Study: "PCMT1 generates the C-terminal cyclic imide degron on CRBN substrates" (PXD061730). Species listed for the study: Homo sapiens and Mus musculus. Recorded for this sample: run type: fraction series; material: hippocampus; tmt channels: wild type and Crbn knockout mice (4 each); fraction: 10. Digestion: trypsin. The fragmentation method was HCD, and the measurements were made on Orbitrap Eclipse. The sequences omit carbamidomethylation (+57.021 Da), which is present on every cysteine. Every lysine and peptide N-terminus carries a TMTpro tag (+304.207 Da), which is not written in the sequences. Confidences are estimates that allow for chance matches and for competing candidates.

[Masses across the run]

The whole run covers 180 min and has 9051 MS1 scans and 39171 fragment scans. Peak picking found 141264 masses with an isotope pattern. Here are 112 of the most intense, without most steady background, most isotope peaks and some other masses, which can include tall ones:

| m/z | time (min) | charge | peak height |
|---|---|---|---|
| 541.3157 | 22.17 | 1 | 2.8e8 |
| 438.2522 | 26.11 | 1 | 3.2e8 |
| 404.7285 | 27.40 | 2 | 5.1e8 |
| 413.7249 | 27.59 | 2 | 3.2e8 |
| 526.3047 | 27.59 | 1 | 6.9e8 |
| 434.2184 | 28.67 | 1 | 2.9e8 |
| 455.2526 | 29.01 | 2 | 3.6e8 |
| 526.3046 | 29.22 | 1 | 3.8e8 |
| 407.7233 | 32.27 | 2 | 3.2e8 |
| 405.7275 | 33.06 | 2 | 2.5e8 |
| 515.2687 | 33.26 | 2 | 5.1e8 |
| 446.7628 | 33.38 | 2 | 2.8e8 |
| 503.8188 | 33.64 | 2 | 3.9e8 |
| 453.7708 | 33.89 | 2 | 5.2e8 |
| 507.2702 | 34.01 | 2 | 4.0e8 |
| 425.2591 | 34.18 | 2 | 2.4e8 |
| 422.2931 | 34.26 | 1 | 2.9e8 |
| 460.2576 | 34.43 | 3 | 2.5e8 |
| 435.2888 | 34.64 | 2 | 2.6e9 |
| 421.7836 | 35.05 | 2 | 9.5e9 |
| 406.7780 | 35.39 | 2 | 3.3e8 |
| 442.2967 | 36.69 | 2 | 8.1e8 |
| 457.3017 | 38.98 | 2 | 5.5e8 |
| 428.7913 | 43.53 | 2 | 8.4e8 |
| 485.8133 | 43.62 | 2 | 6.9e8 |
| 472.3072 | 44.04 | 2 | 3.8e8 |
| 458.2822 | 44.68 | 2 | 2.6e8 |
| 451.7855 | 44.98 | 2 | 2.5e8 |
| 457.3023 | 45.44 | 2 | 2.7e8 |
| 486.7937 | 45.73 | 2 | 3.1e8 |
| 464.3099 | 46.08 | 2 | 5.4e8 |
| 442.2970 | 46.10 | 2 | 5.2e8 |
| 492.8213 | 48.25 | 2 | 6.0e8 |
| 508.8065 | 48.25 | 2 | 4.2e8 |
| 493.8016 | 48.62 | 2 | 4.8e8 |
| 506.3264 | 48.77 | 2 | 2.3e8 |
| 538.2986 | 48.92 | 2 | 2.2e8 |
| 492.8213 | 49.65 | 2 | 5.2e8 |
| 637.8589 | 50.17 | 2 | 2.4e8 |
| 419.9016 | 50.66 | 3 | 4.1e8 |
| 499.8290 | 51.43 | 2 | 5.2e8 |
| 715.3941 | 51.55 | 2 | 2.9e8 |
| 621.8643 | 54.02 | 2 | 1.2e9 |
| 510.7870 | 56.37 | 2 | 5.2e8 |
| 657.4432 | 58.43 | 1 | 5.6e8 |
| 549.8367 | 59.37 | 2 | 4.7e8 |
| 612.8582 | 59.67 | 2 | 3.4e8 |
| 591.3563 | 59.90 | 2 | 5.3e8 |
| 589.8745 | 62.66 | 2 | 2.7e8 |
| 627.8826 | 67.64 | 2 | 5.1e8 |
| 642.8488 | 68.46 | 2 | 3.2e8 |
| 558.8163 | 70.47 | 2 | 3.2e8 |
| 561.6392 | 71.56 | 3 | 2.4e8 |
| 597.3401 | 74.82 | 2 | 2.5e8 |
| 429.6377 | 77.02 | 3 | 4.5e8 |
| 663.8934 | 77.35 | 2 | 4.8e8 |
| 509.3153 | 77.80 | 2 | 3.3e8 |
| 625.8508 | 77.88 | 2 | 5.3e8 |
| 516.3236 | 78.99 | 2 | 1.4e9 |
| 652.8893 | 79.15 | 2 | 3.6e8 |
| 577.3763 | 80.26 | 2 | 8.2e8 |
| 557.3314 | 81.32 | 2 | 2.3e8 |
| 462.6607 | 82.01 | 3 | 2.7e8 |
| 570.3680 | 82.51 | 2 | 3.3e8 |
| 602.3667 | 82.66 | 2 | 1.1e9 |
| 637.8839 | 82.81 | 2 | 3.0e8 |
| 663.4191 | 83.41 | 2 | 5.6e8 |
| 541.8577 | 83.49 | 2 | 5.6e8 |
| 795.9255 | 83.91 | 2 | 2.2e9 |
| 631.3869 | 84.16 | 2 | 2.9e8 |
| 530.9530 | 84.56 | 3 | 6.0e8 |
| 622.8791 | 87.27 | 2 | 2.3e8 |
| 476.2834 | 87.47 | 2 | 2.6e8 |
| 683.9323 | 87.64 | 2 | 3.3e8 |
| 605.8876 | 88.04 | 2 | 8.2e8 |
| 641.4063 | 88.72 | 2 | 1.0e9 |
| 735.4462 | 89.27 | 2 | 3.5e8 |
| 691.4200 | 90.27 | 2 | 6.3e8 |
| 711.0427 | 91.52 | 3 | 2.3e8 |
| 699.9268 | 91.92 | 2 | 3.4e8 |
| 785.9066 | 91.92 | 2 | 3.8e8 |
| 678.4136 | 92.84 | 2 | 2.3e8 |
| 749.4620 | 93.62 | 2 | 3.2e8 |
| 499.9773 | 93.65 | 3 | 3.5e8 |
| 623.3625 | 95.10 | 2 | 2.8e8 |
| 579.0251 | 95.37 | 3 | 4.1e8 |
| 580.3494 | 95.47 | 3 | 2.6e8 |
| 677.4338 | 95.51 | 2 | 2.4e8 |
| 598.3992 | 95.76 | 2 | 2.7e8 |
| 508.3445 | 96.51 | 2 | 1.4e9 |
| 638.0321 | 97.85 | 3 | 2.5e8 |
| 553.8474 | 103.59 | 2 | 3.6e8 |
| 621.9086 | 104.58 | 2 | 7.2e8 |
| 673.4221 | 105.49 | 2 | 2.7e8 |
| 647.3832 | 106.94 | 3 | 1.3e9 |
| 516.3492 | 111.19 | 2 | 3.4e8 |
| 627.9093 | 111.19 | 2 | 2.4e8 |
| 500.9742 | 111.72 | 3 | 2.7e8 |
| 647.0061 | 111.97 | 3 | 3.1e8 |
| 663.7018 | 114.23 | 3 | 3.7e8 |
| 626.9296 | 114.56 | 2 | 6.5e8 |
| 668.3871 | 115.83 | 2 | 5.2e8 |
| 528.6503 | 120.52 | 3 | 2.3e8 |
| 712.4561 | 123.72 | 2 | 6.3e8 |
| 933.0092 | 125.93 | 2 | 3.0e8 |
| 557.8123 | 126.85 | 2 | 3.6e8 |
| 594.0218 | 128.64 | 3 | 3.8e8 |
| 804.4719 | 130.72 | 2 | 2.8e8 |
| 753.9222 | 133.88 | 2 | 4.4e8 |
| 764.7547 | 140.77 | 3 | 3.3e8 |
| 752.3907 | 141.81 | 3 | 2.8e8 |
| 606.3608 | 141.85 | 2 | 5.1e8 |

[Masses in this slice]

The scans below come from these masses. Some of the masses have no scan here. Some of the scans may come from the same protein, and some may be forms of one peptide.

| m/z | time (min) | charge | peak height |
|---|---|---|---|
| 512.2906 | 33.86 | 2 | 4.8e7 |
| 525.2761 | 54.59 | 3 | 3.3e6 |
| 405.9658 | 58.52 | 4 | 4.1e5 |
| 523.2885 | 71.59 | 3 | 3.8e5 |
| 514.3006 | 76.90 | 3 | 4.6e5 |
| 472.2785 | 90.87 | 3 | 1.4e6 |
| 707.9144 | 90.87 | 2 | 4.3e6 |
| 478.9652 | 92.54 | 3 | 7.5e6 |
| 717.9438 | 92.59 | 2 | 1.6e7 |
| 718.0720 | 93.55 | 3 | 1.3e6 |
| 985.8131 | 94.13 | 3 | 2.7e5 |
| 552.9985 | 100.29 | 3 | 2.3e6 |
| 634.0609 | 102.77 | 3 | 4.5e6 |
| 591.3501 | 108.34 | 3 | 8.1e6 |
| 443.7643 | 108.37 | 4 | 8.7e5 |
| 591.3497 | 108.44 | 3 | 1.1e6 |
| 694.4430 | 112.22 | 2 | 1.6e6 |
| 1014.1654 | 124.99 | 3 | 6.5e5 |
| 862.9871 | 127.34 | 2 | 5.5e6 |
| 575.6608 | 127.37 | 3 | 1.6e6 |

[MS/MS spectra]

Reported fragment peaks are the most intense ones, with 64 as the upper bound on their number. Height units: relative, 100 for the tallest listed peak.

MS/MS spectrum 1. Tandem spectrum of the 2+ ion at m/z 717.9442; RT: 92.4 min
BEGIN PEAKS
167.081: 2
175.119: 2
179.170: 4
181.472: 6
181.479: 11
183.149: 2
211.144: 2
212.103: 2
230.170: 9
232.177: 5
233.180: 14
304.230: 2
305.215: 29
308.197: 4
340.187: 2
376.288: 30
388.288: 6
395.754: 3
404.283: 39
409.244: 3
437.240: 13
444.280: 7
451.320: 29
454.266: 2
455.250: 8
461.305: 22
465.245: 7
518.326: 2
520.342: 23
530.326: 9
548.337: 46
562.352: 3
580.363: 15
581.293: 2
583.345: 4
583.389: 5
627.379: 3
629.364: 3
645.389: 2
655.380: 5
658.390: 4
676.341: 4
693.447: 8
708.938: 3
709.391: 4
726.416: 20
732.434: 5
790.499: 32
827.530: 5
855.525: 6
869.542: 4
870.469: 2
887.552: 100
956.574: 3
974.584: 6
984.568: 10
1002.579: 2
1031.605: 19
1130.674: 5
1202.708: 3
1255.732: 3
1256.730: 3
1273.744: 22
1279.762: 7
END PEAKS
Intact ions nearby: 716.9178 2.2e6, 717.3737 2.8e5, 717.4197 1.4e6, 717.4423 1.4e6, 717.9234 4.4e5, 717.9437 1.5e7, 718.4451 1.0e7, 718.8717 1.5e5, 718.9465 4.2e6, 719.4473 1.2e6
Likeliest peptide: VGSPPLEK
Confidence: 99%
Other contenders: n/a
From: Trifunctional enzyme subunit beta, mitochondrial (Hadhb, Q99JY0)
Explained peaks:
mz,ion
451.320,y1
580.363,y2
693.447,y3
790.499,y4
395.754,y4^2+
887.552,y5
444.280,y5^2+
974.584,y6
1031.605,y7
404.283,b1
461.305,b2
548.337,b3
645.389,b4
855.525,b6
984.568,b7
562.352,y2-18
869.542,y5-18
956.574,y6-18
530.326,b3-18
627.379,b4-18
376.288,a1
520.342,a3
827.530,a6
708.938,parent-18^2+
183.149,internal PL-28
211.144,internal PL
308.197,internal PPL
340.187,internal PLE
437.240,internal PPLE
305.215,tag ion

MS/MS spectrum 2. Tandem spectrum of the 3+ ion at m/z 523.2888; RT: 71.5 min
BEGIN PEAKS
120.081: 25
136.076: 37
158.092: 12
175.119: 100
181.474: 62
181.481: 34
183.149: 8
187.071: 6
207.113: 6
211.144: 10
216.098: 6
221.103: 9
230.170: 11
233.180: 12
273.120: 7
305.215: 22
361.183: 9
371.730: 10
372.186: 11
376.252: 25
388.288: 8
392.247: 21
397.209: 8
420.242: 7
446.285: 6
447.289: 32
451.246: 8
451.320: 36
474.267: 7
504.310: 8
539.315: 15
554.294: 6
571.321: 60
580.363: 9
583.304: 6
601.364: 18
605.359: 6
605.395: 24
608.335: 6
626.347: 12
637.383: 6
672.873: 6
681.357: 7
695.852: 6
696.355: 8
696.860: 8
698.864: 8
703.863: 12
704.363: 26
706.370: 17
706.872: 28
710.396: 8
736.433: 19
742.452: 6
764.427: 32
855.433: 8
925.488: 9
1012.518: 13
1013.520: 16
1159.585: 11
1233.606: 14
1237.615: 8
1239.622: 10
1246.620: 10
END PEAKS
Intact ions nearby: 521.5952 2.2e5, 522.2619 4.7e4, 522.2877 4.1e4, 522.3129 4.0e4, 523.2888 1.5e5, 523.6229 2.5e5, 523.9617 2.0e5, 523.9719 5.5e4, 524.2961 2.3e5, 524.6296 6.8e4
Likeliest peptide: SFSSQRPLADR
Confidence: 99%
Other contenders: n/a
From: Proline-rich coiled-coil 2B (Prrc2b, F8WHT3)
Explained peaks:
mz,ion
175.119,y1
361.183,y3
474.267,y4
571.321,y5
392.247,b1
539.315,b2
626.347,b3
158.092,y1-17
273.120,y2-17
554.294,y5-17
710.396,y6-17
925.488,y8-17
1012.518,y9-17
1159.585,y10-17
608.335,b3-18
397.209,internal PLAD
120.081,imm F
305.215,tag ion
1013.520,y9-17 isotope

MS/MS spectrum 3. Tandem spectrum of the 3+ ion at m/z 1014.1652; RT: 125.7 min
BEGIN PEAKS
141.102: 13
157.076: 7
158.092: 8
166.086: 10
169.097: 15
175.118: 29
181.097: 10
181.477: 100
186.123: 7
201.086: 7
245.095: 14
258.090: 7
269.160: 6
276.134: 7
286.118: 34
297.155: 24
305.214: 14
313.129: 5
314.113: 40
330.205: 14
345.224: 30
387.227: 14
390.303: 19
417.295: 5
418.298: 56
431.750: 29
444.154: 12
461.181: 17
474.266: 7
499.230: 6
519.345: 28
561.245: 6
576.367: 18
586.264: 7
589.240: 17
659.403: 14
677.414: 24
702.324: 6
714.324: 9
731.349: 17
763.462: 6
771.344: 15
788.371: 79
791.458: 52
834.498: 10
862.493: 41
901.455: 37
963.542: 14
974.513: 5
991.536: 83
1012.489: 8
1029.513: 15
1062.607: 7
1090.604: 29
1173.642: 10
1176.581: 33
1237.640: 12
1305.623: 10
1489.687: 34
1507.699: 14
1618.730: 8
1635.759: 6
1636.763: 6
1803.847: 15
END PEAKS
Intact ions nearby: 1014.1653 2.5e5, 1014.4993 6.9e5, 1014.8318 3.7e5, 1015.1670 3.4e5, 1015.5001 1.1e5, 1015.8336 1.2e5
Likeliest peptide: unidentified

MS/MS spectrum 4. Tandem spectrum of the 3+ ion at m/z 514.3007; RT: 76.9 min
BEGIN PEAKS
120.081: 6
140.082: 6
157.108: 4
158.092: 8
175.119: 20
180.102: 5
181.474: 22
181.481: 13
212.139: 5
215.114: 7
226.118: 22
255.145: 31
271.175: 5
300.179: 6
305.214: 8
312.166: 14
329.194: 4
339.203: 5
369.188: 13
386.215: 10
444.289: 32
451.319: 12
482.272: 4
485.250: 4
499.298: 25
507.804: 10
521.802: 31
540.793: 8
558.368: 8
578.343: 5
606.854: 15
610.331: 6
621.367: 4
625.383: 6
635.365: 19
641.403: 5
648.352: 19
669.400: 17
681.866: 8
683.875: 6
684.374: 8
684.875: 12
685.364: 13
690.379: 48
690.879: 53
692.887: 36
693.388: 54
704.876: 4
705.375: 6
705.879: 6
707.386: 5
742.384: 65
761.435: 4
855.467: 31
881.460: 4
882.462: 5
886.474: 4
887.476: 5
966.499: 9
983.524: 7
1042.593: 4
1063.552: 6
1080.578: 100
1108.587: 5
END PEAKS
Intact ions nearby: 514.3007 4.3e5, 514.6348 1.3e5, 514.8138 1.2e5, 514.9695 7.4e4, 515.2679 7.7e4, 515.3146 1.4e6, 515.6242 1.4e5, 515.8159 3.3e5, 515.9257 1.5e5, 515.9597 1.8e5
Likeliest peptide: RPQIGGELGGPR
Confidence: 99%
Other contenders: n/a
From: Sodium/calcium exchanger 2 (Slc8a2, Q8K596)
Explained peaks:
mz,ion
175.119,y1
329.194,y3
386.215,y4
499.298,y5
685.364,y7
742.384,y8
855.467,y9
983.524,y10
1080.578,y11
540.793,y11^2+
558.368,b2
1042.593,b7
521.802,b7^2+
578.343,b8^2+
606.854,b9^2+
635.365,b10^2+
157.108,y1-18
158.092,y1-17
255.145,y2-17
312.166,y3-17
369.188,y4-17
482.272,y5-17
610.331,y6-18
966.499,y10-17
1063.552,y11-17
271.175,b2-17^2+
669.400,b3-17
226.118,internal PQ
339.203,internal PQI
305.214,tag ion

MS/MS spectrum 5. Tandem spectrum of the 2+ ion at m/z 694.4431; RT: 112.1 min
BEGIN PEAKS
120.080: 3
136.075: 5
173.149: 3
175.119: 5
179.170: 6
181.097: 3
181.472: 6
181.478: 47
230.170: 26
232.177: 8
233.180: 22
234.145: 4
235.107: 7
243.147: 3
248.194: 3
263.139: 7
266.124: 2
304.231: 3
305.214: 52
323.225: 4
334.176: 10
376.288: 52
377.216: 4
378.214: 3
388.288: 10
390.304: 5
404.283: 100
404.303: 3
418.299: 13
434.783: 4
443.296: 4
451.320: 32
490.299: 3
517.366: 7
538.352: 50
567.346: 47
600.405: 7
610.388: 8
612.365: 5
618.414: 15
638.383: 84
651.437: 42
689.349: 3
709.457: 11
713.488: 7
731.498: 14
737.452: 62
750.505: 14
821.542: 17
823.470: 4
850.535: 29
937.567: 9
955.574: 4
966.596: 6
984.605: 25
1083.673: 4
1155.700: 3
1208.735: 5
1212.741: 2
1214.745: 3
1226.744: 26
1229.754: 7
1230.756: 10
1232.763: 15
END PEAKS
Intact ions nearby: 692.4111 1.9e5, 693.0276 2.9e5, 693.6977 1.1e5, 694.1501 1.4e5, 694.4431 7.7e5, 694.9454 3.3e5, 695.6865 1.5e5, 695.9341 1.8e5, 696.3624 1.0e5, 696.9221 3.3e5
Likeliest peptide: VYAVLSK
Confidence: 99%
Other contenders: n/a
From: Elongation factor-like GTPase 1 (Efl1, Q8C0D5)
Explained peaks:
mz,ion
451.320,y1
538.352,y2
651.437,y3
750.505,y4
821.542,y5
984.605,y6
404.283,b1
567.346,b2
638.383,b3
737.452,b4
850.535,b5
937.567,b6
966.596,y6-18
376.288,a1
610.388,a3
709.457,a4
235.107,internal YA
334.176,internal YAV
136.075,imm Y
305.214,tag ion

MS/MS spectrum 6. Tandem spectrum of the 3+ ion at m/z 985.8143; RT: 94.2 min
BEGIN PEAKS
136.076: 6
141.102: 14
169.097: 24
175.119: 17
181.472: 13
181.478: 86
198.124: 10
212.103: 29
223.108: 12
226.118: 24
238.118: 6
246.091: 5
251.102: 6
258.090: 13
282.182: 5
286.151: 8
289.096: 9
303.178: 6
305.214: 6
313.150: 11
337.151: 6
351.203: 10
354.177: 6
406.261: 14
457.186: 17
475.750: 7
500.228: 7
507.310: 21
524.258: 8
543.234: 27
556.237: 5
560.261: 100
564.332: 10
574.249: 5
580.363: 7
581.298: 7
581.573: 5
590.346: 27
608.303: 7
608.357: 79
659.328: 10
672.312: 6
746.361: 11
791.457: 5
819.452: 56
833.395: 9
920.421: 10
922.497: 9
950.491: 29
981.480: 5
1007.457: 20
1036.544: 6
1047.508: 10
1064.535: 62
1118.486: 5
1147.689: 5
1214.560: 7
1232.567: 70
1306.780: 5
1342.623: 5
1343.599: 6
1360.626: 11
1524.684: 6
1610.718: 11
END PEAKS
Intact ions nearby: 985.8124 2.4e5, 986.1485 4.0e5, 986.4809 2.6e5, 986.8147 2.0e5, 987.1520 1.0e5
Likeliest peptide: TTTPNMNPAISYQPQSSSSVPCQR
Confidence: 99%
Other contenders: n/a
From: Transcriptional repressor p66-beta (Gatad2b, Q8VHR5)
Explained peaks:
mz,ion
175.119,y1
303.178,y2
560.261,y4
659.328,y5
746.361,y6
833.395,y7
920.421,y8
1007.457,y9
1232.567,y11
1360.626,y12
1610.718,y14
406.261,b1
507.310,b2
608.357,b3
819.452,b5
950.491,b6
1064.535,b7
286.151,y2-17
543.234,y4-17
1118.486,y10-17
1214.560,y11-18
1342.623,y12-18
1343.599,y12-17
590.346,b3-18
1047.508,b7-17
580.363,a3
791.457,a5
922.497,a6
1036.544,a7
141.102,internal PA-28
169.097,internal PA
198.124,internal QP-28
212.103,internal PN
223.108,internal SY-28
226.118,internal QP
246.091,internal NM
251.102,internal SY
258.090,internal PC
282.182,internal PAI
289.096,internal CQ
313.150,internal TPN
354.177,internal QPQ
457.186,internal PNMN
574.249,internal PQSSSS
136.076,imm Y
305.214,tag ion

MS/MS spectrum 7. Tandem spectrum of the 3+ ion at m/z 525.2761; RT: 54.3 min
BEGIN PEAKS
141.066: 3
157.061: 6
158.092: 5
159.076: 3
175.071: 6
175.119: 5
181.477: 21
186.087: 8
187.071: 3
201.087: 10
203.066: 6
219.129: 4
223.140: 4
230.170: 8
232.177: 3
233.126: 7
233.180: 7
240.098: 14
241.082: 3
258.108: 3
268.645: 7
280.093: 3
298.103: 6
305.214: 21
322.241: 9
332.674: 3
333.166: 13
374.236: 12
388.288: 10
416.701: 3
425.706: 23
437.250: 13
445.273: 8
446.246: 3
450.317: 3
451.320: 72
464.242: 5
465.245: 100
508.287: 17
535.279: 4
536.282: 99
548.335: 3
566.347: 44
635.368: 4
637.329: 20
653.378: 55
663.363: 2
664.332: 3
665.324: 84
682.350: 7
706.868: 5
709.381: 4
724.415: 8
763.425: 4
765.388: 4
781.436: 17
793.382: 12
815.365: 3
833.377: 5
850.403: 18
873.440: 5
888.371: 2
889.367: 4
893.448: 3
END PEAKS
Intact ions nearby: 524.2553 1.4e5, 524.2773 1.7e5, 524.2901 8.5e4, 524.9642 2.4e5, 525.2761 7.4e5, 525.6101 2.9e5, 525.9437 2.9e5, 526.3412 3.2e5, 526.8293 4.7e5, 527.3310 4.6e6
Likeliest peptide: CAEQGASDK
Confidence: 99%
Other contenders: n/a
From: Elongation factor-like GTPase 1 (Efl1, Q8C0D5)
Explained peaks:
mz,ion
451.320,y1
566.347,y2
653.378,y3
724.415,y4
781.436,y5
465.245,b1
536.282,b2
665.324,b3
793.382,b4
850.403,b5
548.335,y2-18
635.368,y3-18
763.425,y5-18
446.246,y6-18^2+
833.377,b5-17
437.250,a1
508.287,a2
637.329,a3
765.388,a4
141.066,internal AS-18
158.092,internal QG-28
159.076,internal AS
175.071,internal SD-28
186.087,internal QG
201.087,internal AE
203.066,internal SD
240.098,internal EQ-18
258.108,internal EQ
305.214,tag ion

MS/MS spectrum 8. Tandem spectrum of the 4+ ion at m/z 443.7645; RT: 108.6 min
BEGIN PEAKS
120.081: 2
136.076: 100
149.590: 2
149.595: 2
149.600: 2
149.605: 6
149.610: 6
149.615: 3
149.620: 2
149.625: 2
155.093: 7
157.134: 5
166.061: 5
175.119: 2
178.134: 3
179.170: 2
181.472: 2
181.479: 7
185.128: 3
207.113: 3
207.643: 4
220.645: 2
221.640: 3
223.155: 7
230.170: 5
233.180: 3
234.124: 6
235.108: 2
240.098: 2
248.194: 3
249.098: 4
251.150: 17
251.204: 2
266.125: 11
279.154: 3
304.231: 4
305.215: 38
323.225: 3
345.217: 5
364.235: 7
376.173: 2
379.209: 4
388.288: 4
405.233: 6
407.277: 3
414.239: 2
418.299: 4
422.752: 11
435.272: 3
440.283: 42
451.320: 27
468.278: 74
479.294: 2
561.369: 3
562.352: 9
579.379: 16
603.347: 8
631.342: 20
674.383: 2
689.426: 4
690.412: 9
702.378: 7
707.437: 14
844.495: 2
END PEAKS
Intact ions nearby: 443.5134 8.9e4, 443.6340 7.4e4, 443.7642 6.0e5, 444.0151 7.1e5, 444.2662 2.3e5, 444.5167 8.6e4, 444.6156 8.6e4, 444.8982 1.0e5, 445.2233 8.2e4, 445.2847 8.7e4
Likeliest peptide: YYALLHQQK
Confidence: 99%
Other contenders: n/a
From: Sodium/calcium exchanger 2 (Slc8a2, Q8K596)
Explained peaks:
mz,ion
451.320,y1
579.379,y2
707.437,y3
844.495,y4
422.752,y4^2+
479.294,y5^2+
468.278,b1
631.342,b2
702.378,b3
561.369,y2-18
562.352,y2-17
689.426,y3-18
690.412,y3-17
414.239,y4-17^2+
440.283,a1
603.347,a2
674.383,a3
157.134,internal AL-28
185.128,internal AL
207.113,internal YA-28
223.155,internal LH-28
235.108,internal YA
251.150,internal LH
266.125,internal HQ
364.235,internal LLH
379.209,internal LHQ
435.272,internal ALLH
136.076,imm Y
305.215,tag ion

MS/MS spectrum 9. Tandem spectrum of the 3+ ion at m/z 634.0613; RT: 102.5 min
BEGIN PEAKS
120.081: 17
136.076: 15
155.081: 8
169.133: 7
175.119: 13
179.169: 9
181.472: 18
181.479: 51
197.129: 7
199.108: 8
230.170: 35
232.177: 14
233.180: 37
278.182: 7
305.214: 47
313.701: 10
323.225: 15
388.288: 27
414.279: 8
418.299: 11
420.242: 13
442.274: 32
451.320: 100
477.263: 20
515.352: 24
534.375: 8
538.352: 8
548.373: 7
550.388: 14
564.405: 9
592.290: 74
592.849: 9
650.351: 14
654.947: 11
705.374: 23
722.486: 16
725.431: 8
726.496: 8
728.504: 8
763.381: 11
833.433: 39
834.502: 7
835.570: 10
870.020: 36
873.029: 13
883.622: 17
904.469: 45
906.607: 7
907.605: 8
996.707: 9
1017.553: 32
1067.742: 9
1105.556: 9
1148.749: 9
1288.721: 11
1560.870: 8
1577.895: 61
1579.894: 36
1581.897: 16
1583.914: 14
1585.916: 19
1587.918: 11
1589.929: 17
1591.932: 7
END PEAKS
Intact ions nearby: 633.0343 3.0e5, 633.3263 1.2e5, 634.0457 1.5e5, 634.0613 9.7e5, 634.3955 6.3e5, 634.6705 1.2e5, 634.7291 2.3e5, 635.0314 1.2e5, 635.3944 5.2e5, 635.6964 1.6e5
Likeliest peptide: GDDLQAIKK
Confidence: 98%
Other contenders: n/a
From: Heterogeneous nuclear ribonucleoproteins C1/C2 (Hnrnpc, Q9Z204)
Explained peaks:
mz,ion
451.320,y1
883.622,y2
996.707,y3
1067.742,y4
534.375,y4^2+
654.947,y6^2+
477.263,b2
592.290,b3
705.374,b4
833.433,b5
904.469,b6
1017.553,b7
725.431,b8^2+
305.214,tag ion

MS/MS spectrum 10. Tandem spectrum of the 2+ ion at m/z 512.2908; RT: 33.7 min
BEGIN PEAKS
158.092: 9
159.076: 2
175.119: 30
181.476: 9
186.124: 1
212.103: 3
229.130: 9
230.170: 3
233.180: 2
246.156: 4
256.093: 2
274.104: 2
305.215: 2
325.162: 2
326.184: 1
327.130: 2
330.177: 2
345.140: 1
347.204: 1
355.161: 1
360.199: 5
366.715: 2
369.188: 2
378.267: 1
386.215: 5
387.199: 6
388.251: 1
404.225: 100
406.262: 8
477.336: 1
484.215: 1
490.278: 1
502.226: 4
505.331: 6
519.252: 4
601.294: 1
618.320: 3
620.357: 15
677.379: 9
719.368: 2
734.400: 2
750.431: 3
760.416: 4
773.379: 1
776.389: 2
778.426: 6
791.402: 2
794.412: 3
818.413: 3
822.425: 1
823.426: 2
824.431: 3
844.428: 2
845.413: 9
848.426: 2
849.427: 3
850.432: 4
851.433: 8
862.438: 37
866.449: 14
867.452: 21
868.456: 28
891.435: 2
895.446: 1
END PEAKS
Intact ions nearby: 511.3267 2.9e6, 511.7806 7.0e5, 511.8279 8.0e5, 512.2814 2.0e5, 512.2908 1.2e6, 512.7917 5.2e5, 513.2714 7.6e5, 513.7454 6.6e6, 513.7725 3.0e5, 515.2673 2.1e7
Likeliest peptide: TVDGTAR
Confidence: 99%
Other contenders: n/a
From: Sodium/calcium exchanger 2 (Slc8a2, Q8K596)
Explained peaks:
mz,ion
175.119,y1
246.156,y2
347.204,y3
404.225,y4
519.252,y5
618.320,y6
406.262,b1
505.331,b2
620.357,b3
677.379,b4
778.426,b5
158.092,y1-17
229.130,y2-17
330.177,y3-17
386.215,y4-18
387.199,y4-17
502.226,y5-17
601.294,y6-17
760.416,b5-18
378.267,a1
477.336,a2
750.431,a5
159.076,internal GT
256.093,internal DGT-18
274.104,internal DGT
345.140,internal DGTA
305.215,tag ion

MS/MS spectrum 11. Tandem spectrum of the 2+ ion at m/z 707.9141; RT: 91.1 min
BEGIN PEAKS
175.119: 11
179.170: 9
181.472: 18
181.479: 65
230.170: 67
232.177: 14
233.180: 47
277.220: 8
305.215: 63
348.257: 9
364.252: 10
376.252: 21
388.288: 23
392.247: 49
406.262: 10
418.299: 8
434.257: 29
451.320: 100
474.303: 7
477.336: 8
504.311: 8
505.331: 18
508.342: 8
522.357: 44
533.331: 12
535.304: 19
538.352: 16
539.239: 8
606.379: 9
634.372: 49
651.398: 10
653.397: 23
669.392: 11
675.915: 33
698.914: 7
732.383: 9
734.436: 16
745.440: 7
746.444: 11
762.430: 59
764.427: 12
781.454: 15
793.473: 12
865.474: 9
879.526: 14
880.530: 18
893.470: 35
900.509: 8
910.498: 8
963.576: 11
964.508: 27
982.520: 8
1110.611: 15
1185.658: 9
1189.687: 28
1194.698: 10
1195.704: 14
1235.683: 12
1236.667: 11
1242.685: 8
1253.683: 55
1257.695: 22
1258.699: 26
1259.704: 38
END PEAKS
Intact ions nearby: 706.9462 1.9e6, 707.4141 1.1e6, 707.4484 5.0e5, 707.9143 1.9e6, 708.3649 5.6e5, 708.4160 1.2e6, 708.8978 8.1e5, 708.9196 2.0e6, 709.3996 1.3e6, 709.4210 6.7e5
Likeliest peptide: SLEQMAK
Confidence: 99%
Other contenders: n/a
From: Trifunctional enzyme subunit beta, mitochondrial (Hadhb, Q99JY0)
Explained peaks:
mz,ion
451.320,y1
522.357,y2
653.397,y3
781.454,y4
910.498,y5
392.247,b1
505.331,b2
634.372,b3
762.430,b4
893.470,b5
964.508,b6
764.427,y4-17
364.252,a1
477.336,a2
606.379,a3
734.436,a4
865.474,a5
698.914,parent-18^2+
305.215,tag ion

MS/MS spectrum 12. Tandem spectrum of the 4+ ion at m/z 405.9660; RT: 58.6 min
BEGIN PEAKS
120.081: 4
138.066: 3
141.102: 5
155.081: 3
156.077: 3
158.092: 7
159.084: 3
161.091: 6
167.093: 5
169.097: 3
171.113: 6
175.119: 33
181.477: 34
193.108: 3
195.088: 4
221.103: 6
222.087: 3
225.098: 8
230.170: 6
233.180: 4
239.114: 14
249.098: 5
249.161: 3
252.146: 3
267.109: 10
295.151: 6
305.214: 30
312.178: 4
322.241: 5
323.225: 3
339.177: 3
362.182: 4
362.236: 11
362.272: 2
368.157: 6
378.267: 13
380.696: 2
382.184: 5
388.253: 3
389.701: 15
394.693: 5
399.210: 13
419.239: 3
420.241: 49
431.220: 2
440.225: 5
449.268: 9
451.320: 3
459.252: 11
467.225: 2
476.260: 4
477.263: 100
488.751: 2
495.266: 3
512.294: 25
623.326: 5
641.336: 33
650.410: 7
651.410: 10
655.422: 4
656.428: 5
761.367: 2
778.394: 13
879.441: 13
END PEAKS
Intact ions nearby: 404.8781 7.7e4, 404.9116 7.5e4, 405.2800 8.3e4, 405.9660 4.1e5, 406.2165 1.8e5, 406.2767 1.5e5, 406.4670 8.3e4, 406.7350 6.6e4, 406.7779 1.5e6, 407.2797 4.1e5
Likeliest peptide: DGPAPTHELSHR
Confidence: 99%
Other contenders: n/a
From: Coiled-coil domain-containing protein 9 (Ccdc9, Q8VC31)
Explained peaks:
mz,ion
175.119,y1
312.178,y2
399.210,y3
512.294,y4
641.336,y5
778.394,y6
389.701,y6^2+
879.441,y7
440.225,y7^2+
488.751,y8^2+
420.241,b1
477.263,b2
158.092,y1-17
295.151,y2-17
382.184,y3-17
495.266,y4-17
623.326,y5-18
761.367,y6-17
380.696,y6-18^2+
431.220,y7-18^2+
459.252,b2-18
449.268,a2
141.102,internal PA-28
155.081,internal GP
169.097,internal PA
221.103,internal TH-18
225.098,internal SH
239.114,internal TH
249.098,internal HE-18
267.109,internal HE
368.157,internal THE
467.225,internal HELS
305.214,tag ion

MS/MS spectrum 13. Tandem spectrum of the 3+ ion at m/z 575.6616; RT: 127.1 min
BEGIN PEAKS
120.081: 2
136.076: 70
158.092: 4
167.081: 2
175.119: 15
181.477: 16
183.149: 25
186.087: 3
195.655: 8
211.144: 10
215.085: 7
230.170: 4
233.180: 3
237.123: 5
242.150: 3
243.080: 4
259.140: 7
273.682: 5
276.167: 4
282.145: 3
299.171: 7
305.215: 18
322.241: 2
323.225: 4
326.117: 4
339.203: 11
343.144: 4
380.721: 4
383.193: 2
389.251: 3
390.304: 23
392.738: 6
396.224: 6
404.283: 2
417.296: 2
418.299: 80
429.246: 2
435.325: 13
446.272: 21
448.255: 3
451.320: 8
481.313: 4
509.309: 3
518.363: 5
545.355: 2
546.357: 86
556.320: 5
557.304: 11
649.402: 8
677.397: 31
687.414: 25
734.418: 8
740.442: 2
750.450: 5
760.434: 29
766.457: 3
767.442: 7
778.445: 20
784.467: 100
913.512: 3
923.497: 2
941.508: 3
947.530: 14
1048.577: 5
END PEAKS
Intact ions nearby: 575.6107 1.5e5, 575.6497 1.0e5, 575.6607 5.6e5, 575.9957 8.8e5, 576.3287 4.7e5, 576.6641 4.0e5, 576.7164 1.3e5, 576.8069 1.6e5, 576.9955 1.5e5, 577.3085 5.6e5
Likeliest peptide: IQMTYPLQGLTR
Confidence: 99%
Other contenders: n/a
From: Cell adhesion molecule 1 (Cadm1, Q8R5M8)
Explained peaks:
mz,ion
175.119,y1
276.167,y2
389.251,y3
446.272,y4
687.414,y6
784.467,y7
392.738,y7^2+
947.530,y8
1048.577,y9
418.299,b1
546.357,b2
677.397,b3
778.445,b4
941.508,b5
158.092,y1-17
259.140,y2-17
429.246,y4-17
556.320,y5-18
557.304,y5-17
766.457,y7-18
767.442,y7-17
760.434,b4-18
923.497,b5-18
390.304,a1
518.363,a2
649.402,a3
750.450,a4
913.512,a5
183.149,internal PL-28
186.087,internal QG
211.144,internal PL
242.150,internal LQ
299.171,internal LQG
339.203,internal PLQ
396.224,internal PLQG
509.309,internal PLQGL
136.076,imm Y
305.215,tag ion

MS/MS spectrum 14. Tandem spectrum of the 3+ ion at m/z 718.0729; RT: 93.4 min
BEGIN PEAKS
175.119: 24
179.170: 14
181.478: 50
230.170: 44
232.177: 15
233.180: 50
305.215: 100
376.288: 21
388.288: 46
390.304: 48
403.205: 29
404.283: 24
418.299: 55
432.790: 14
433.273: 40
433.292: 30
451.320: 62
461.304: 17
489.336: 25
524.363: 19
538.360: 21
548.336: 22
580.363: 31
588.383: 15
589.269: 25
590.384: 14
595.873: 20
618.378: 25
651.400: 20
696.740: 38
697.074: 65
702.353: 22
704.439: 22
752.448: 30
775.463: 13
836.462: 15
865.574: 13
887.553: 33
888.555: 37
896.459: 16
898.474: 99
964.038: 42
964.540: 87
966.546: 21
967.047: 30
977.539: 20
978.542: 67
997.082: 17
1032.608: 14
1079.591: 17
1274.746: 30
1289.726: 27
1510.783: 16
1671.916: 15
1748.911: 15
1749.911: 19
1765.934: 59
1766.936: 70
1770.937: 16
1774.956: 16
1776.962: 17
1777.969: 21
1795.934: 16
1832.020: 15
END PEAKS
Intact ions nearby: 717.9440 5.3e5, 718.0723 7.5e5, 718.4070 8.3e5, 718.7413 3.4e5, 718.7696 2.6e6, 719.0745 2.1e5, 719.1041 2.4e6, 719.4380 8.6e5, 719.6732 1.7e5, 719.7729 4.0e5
Likeliest peptide: IAEM(ox)GKPVLGENNR
Confidence: 99%
Other contenders: n/a
From: Sodium/calcium exchanger 2 (Slc8a2, Q8K596)
Explained peaks:
mz,ion
175.119,y1
403.205,y3
589.269,y5
702.353,y6
898.474,y8
418.299,b1
489.336,b2
618.378,b3
390.304,a1
590.384,a3
696.740,parent-64^3+
305.215,tag ion
697.074,parent-64^3+ isotope
Likely interfering peptide: QKPITPETAEK, charge 3, m/z 718.77; its peaks: y1 451.320, y2 580.363, y3 651.400, y4 752.448, b2 865.574, y6 978.542, y7 1079.591, y9 1289.726

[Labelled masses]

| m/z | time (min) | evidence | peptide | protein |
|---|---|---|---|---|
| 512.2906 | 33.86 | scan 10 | TVDGTAR | Slc8a2 |
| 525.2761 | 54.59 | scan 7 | CAEQGASDK | Efl1 |
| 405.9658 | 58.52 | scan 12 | DGPAPTHELSHR | Ccdc9 |
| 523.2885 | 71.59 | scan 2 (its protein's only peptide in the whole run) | SFSSQRPLADR | Prrc2b (rests on one peptide) |
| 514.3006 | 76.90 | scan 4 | RPQIGGELGGPR | Slc8a2 |
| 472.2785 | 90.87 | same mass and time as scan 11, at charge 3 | SLEQMAK | Hadhb |
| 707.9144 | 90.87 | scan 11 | SLEQMAK | Hadhb |
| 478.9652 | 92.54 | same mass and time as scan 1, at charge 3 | VGSPPLEK | Hadhb |
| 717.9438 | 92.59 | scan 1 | VGSPPLEK | Hadhb |
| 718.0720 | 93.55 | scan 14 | IAEM(ox)GKPVLGENNR | Slc8a2 |
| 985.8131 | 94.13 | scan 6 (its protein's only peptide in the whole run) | TTTPNMNPAISYQPQSSSSVPCQR | Gatad2b (rests on one peptide) |
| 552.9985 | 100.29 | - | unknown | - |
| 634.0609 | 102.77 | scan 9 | GDDLQAIKK | Hnrnpc |
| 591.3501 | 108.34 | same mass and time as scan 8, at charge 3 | YYALLHQQK | Slc8a2 |
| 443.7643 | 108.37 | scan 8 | YYALLHQQK | Slc8a2 |
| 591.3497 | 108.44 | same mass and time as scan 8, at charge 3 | YYALLHQQK | Slc8a2 |
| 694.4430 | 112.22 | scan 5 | VYAVLSK | Efl1 |
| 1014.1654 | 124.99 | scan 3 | unknown | - |
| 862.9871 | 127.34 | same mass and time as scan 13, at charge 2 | IQMTYPLQGLTR | Cadm1 |
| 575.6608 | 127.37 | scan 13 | IQMTYPLQGLTR | Cadm1 |

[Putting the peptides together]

- Scans 1 and 11: 2 peptides of Trifunctional enzyme subunit beta, mitochondrial (Hadhb, Q99JY0). These scans cover residues 286-292 and 410-417 of its 475 residues.
- Scans 4, 8, 10 and 14: 4 peptides of Sodium/calcium exchanger 2 (Slc8a2, Q8K596). These scans cover residues 340-348, 561-567, 645-658 and 878-889 of its 921 residues.
- Scans 5 and 7: 2 peptides of Elongation factor-like GTPase 1 (Efl1, Q8C0D5). These scans cover residues 902-910 and 1006-1012 of its 1127 residues.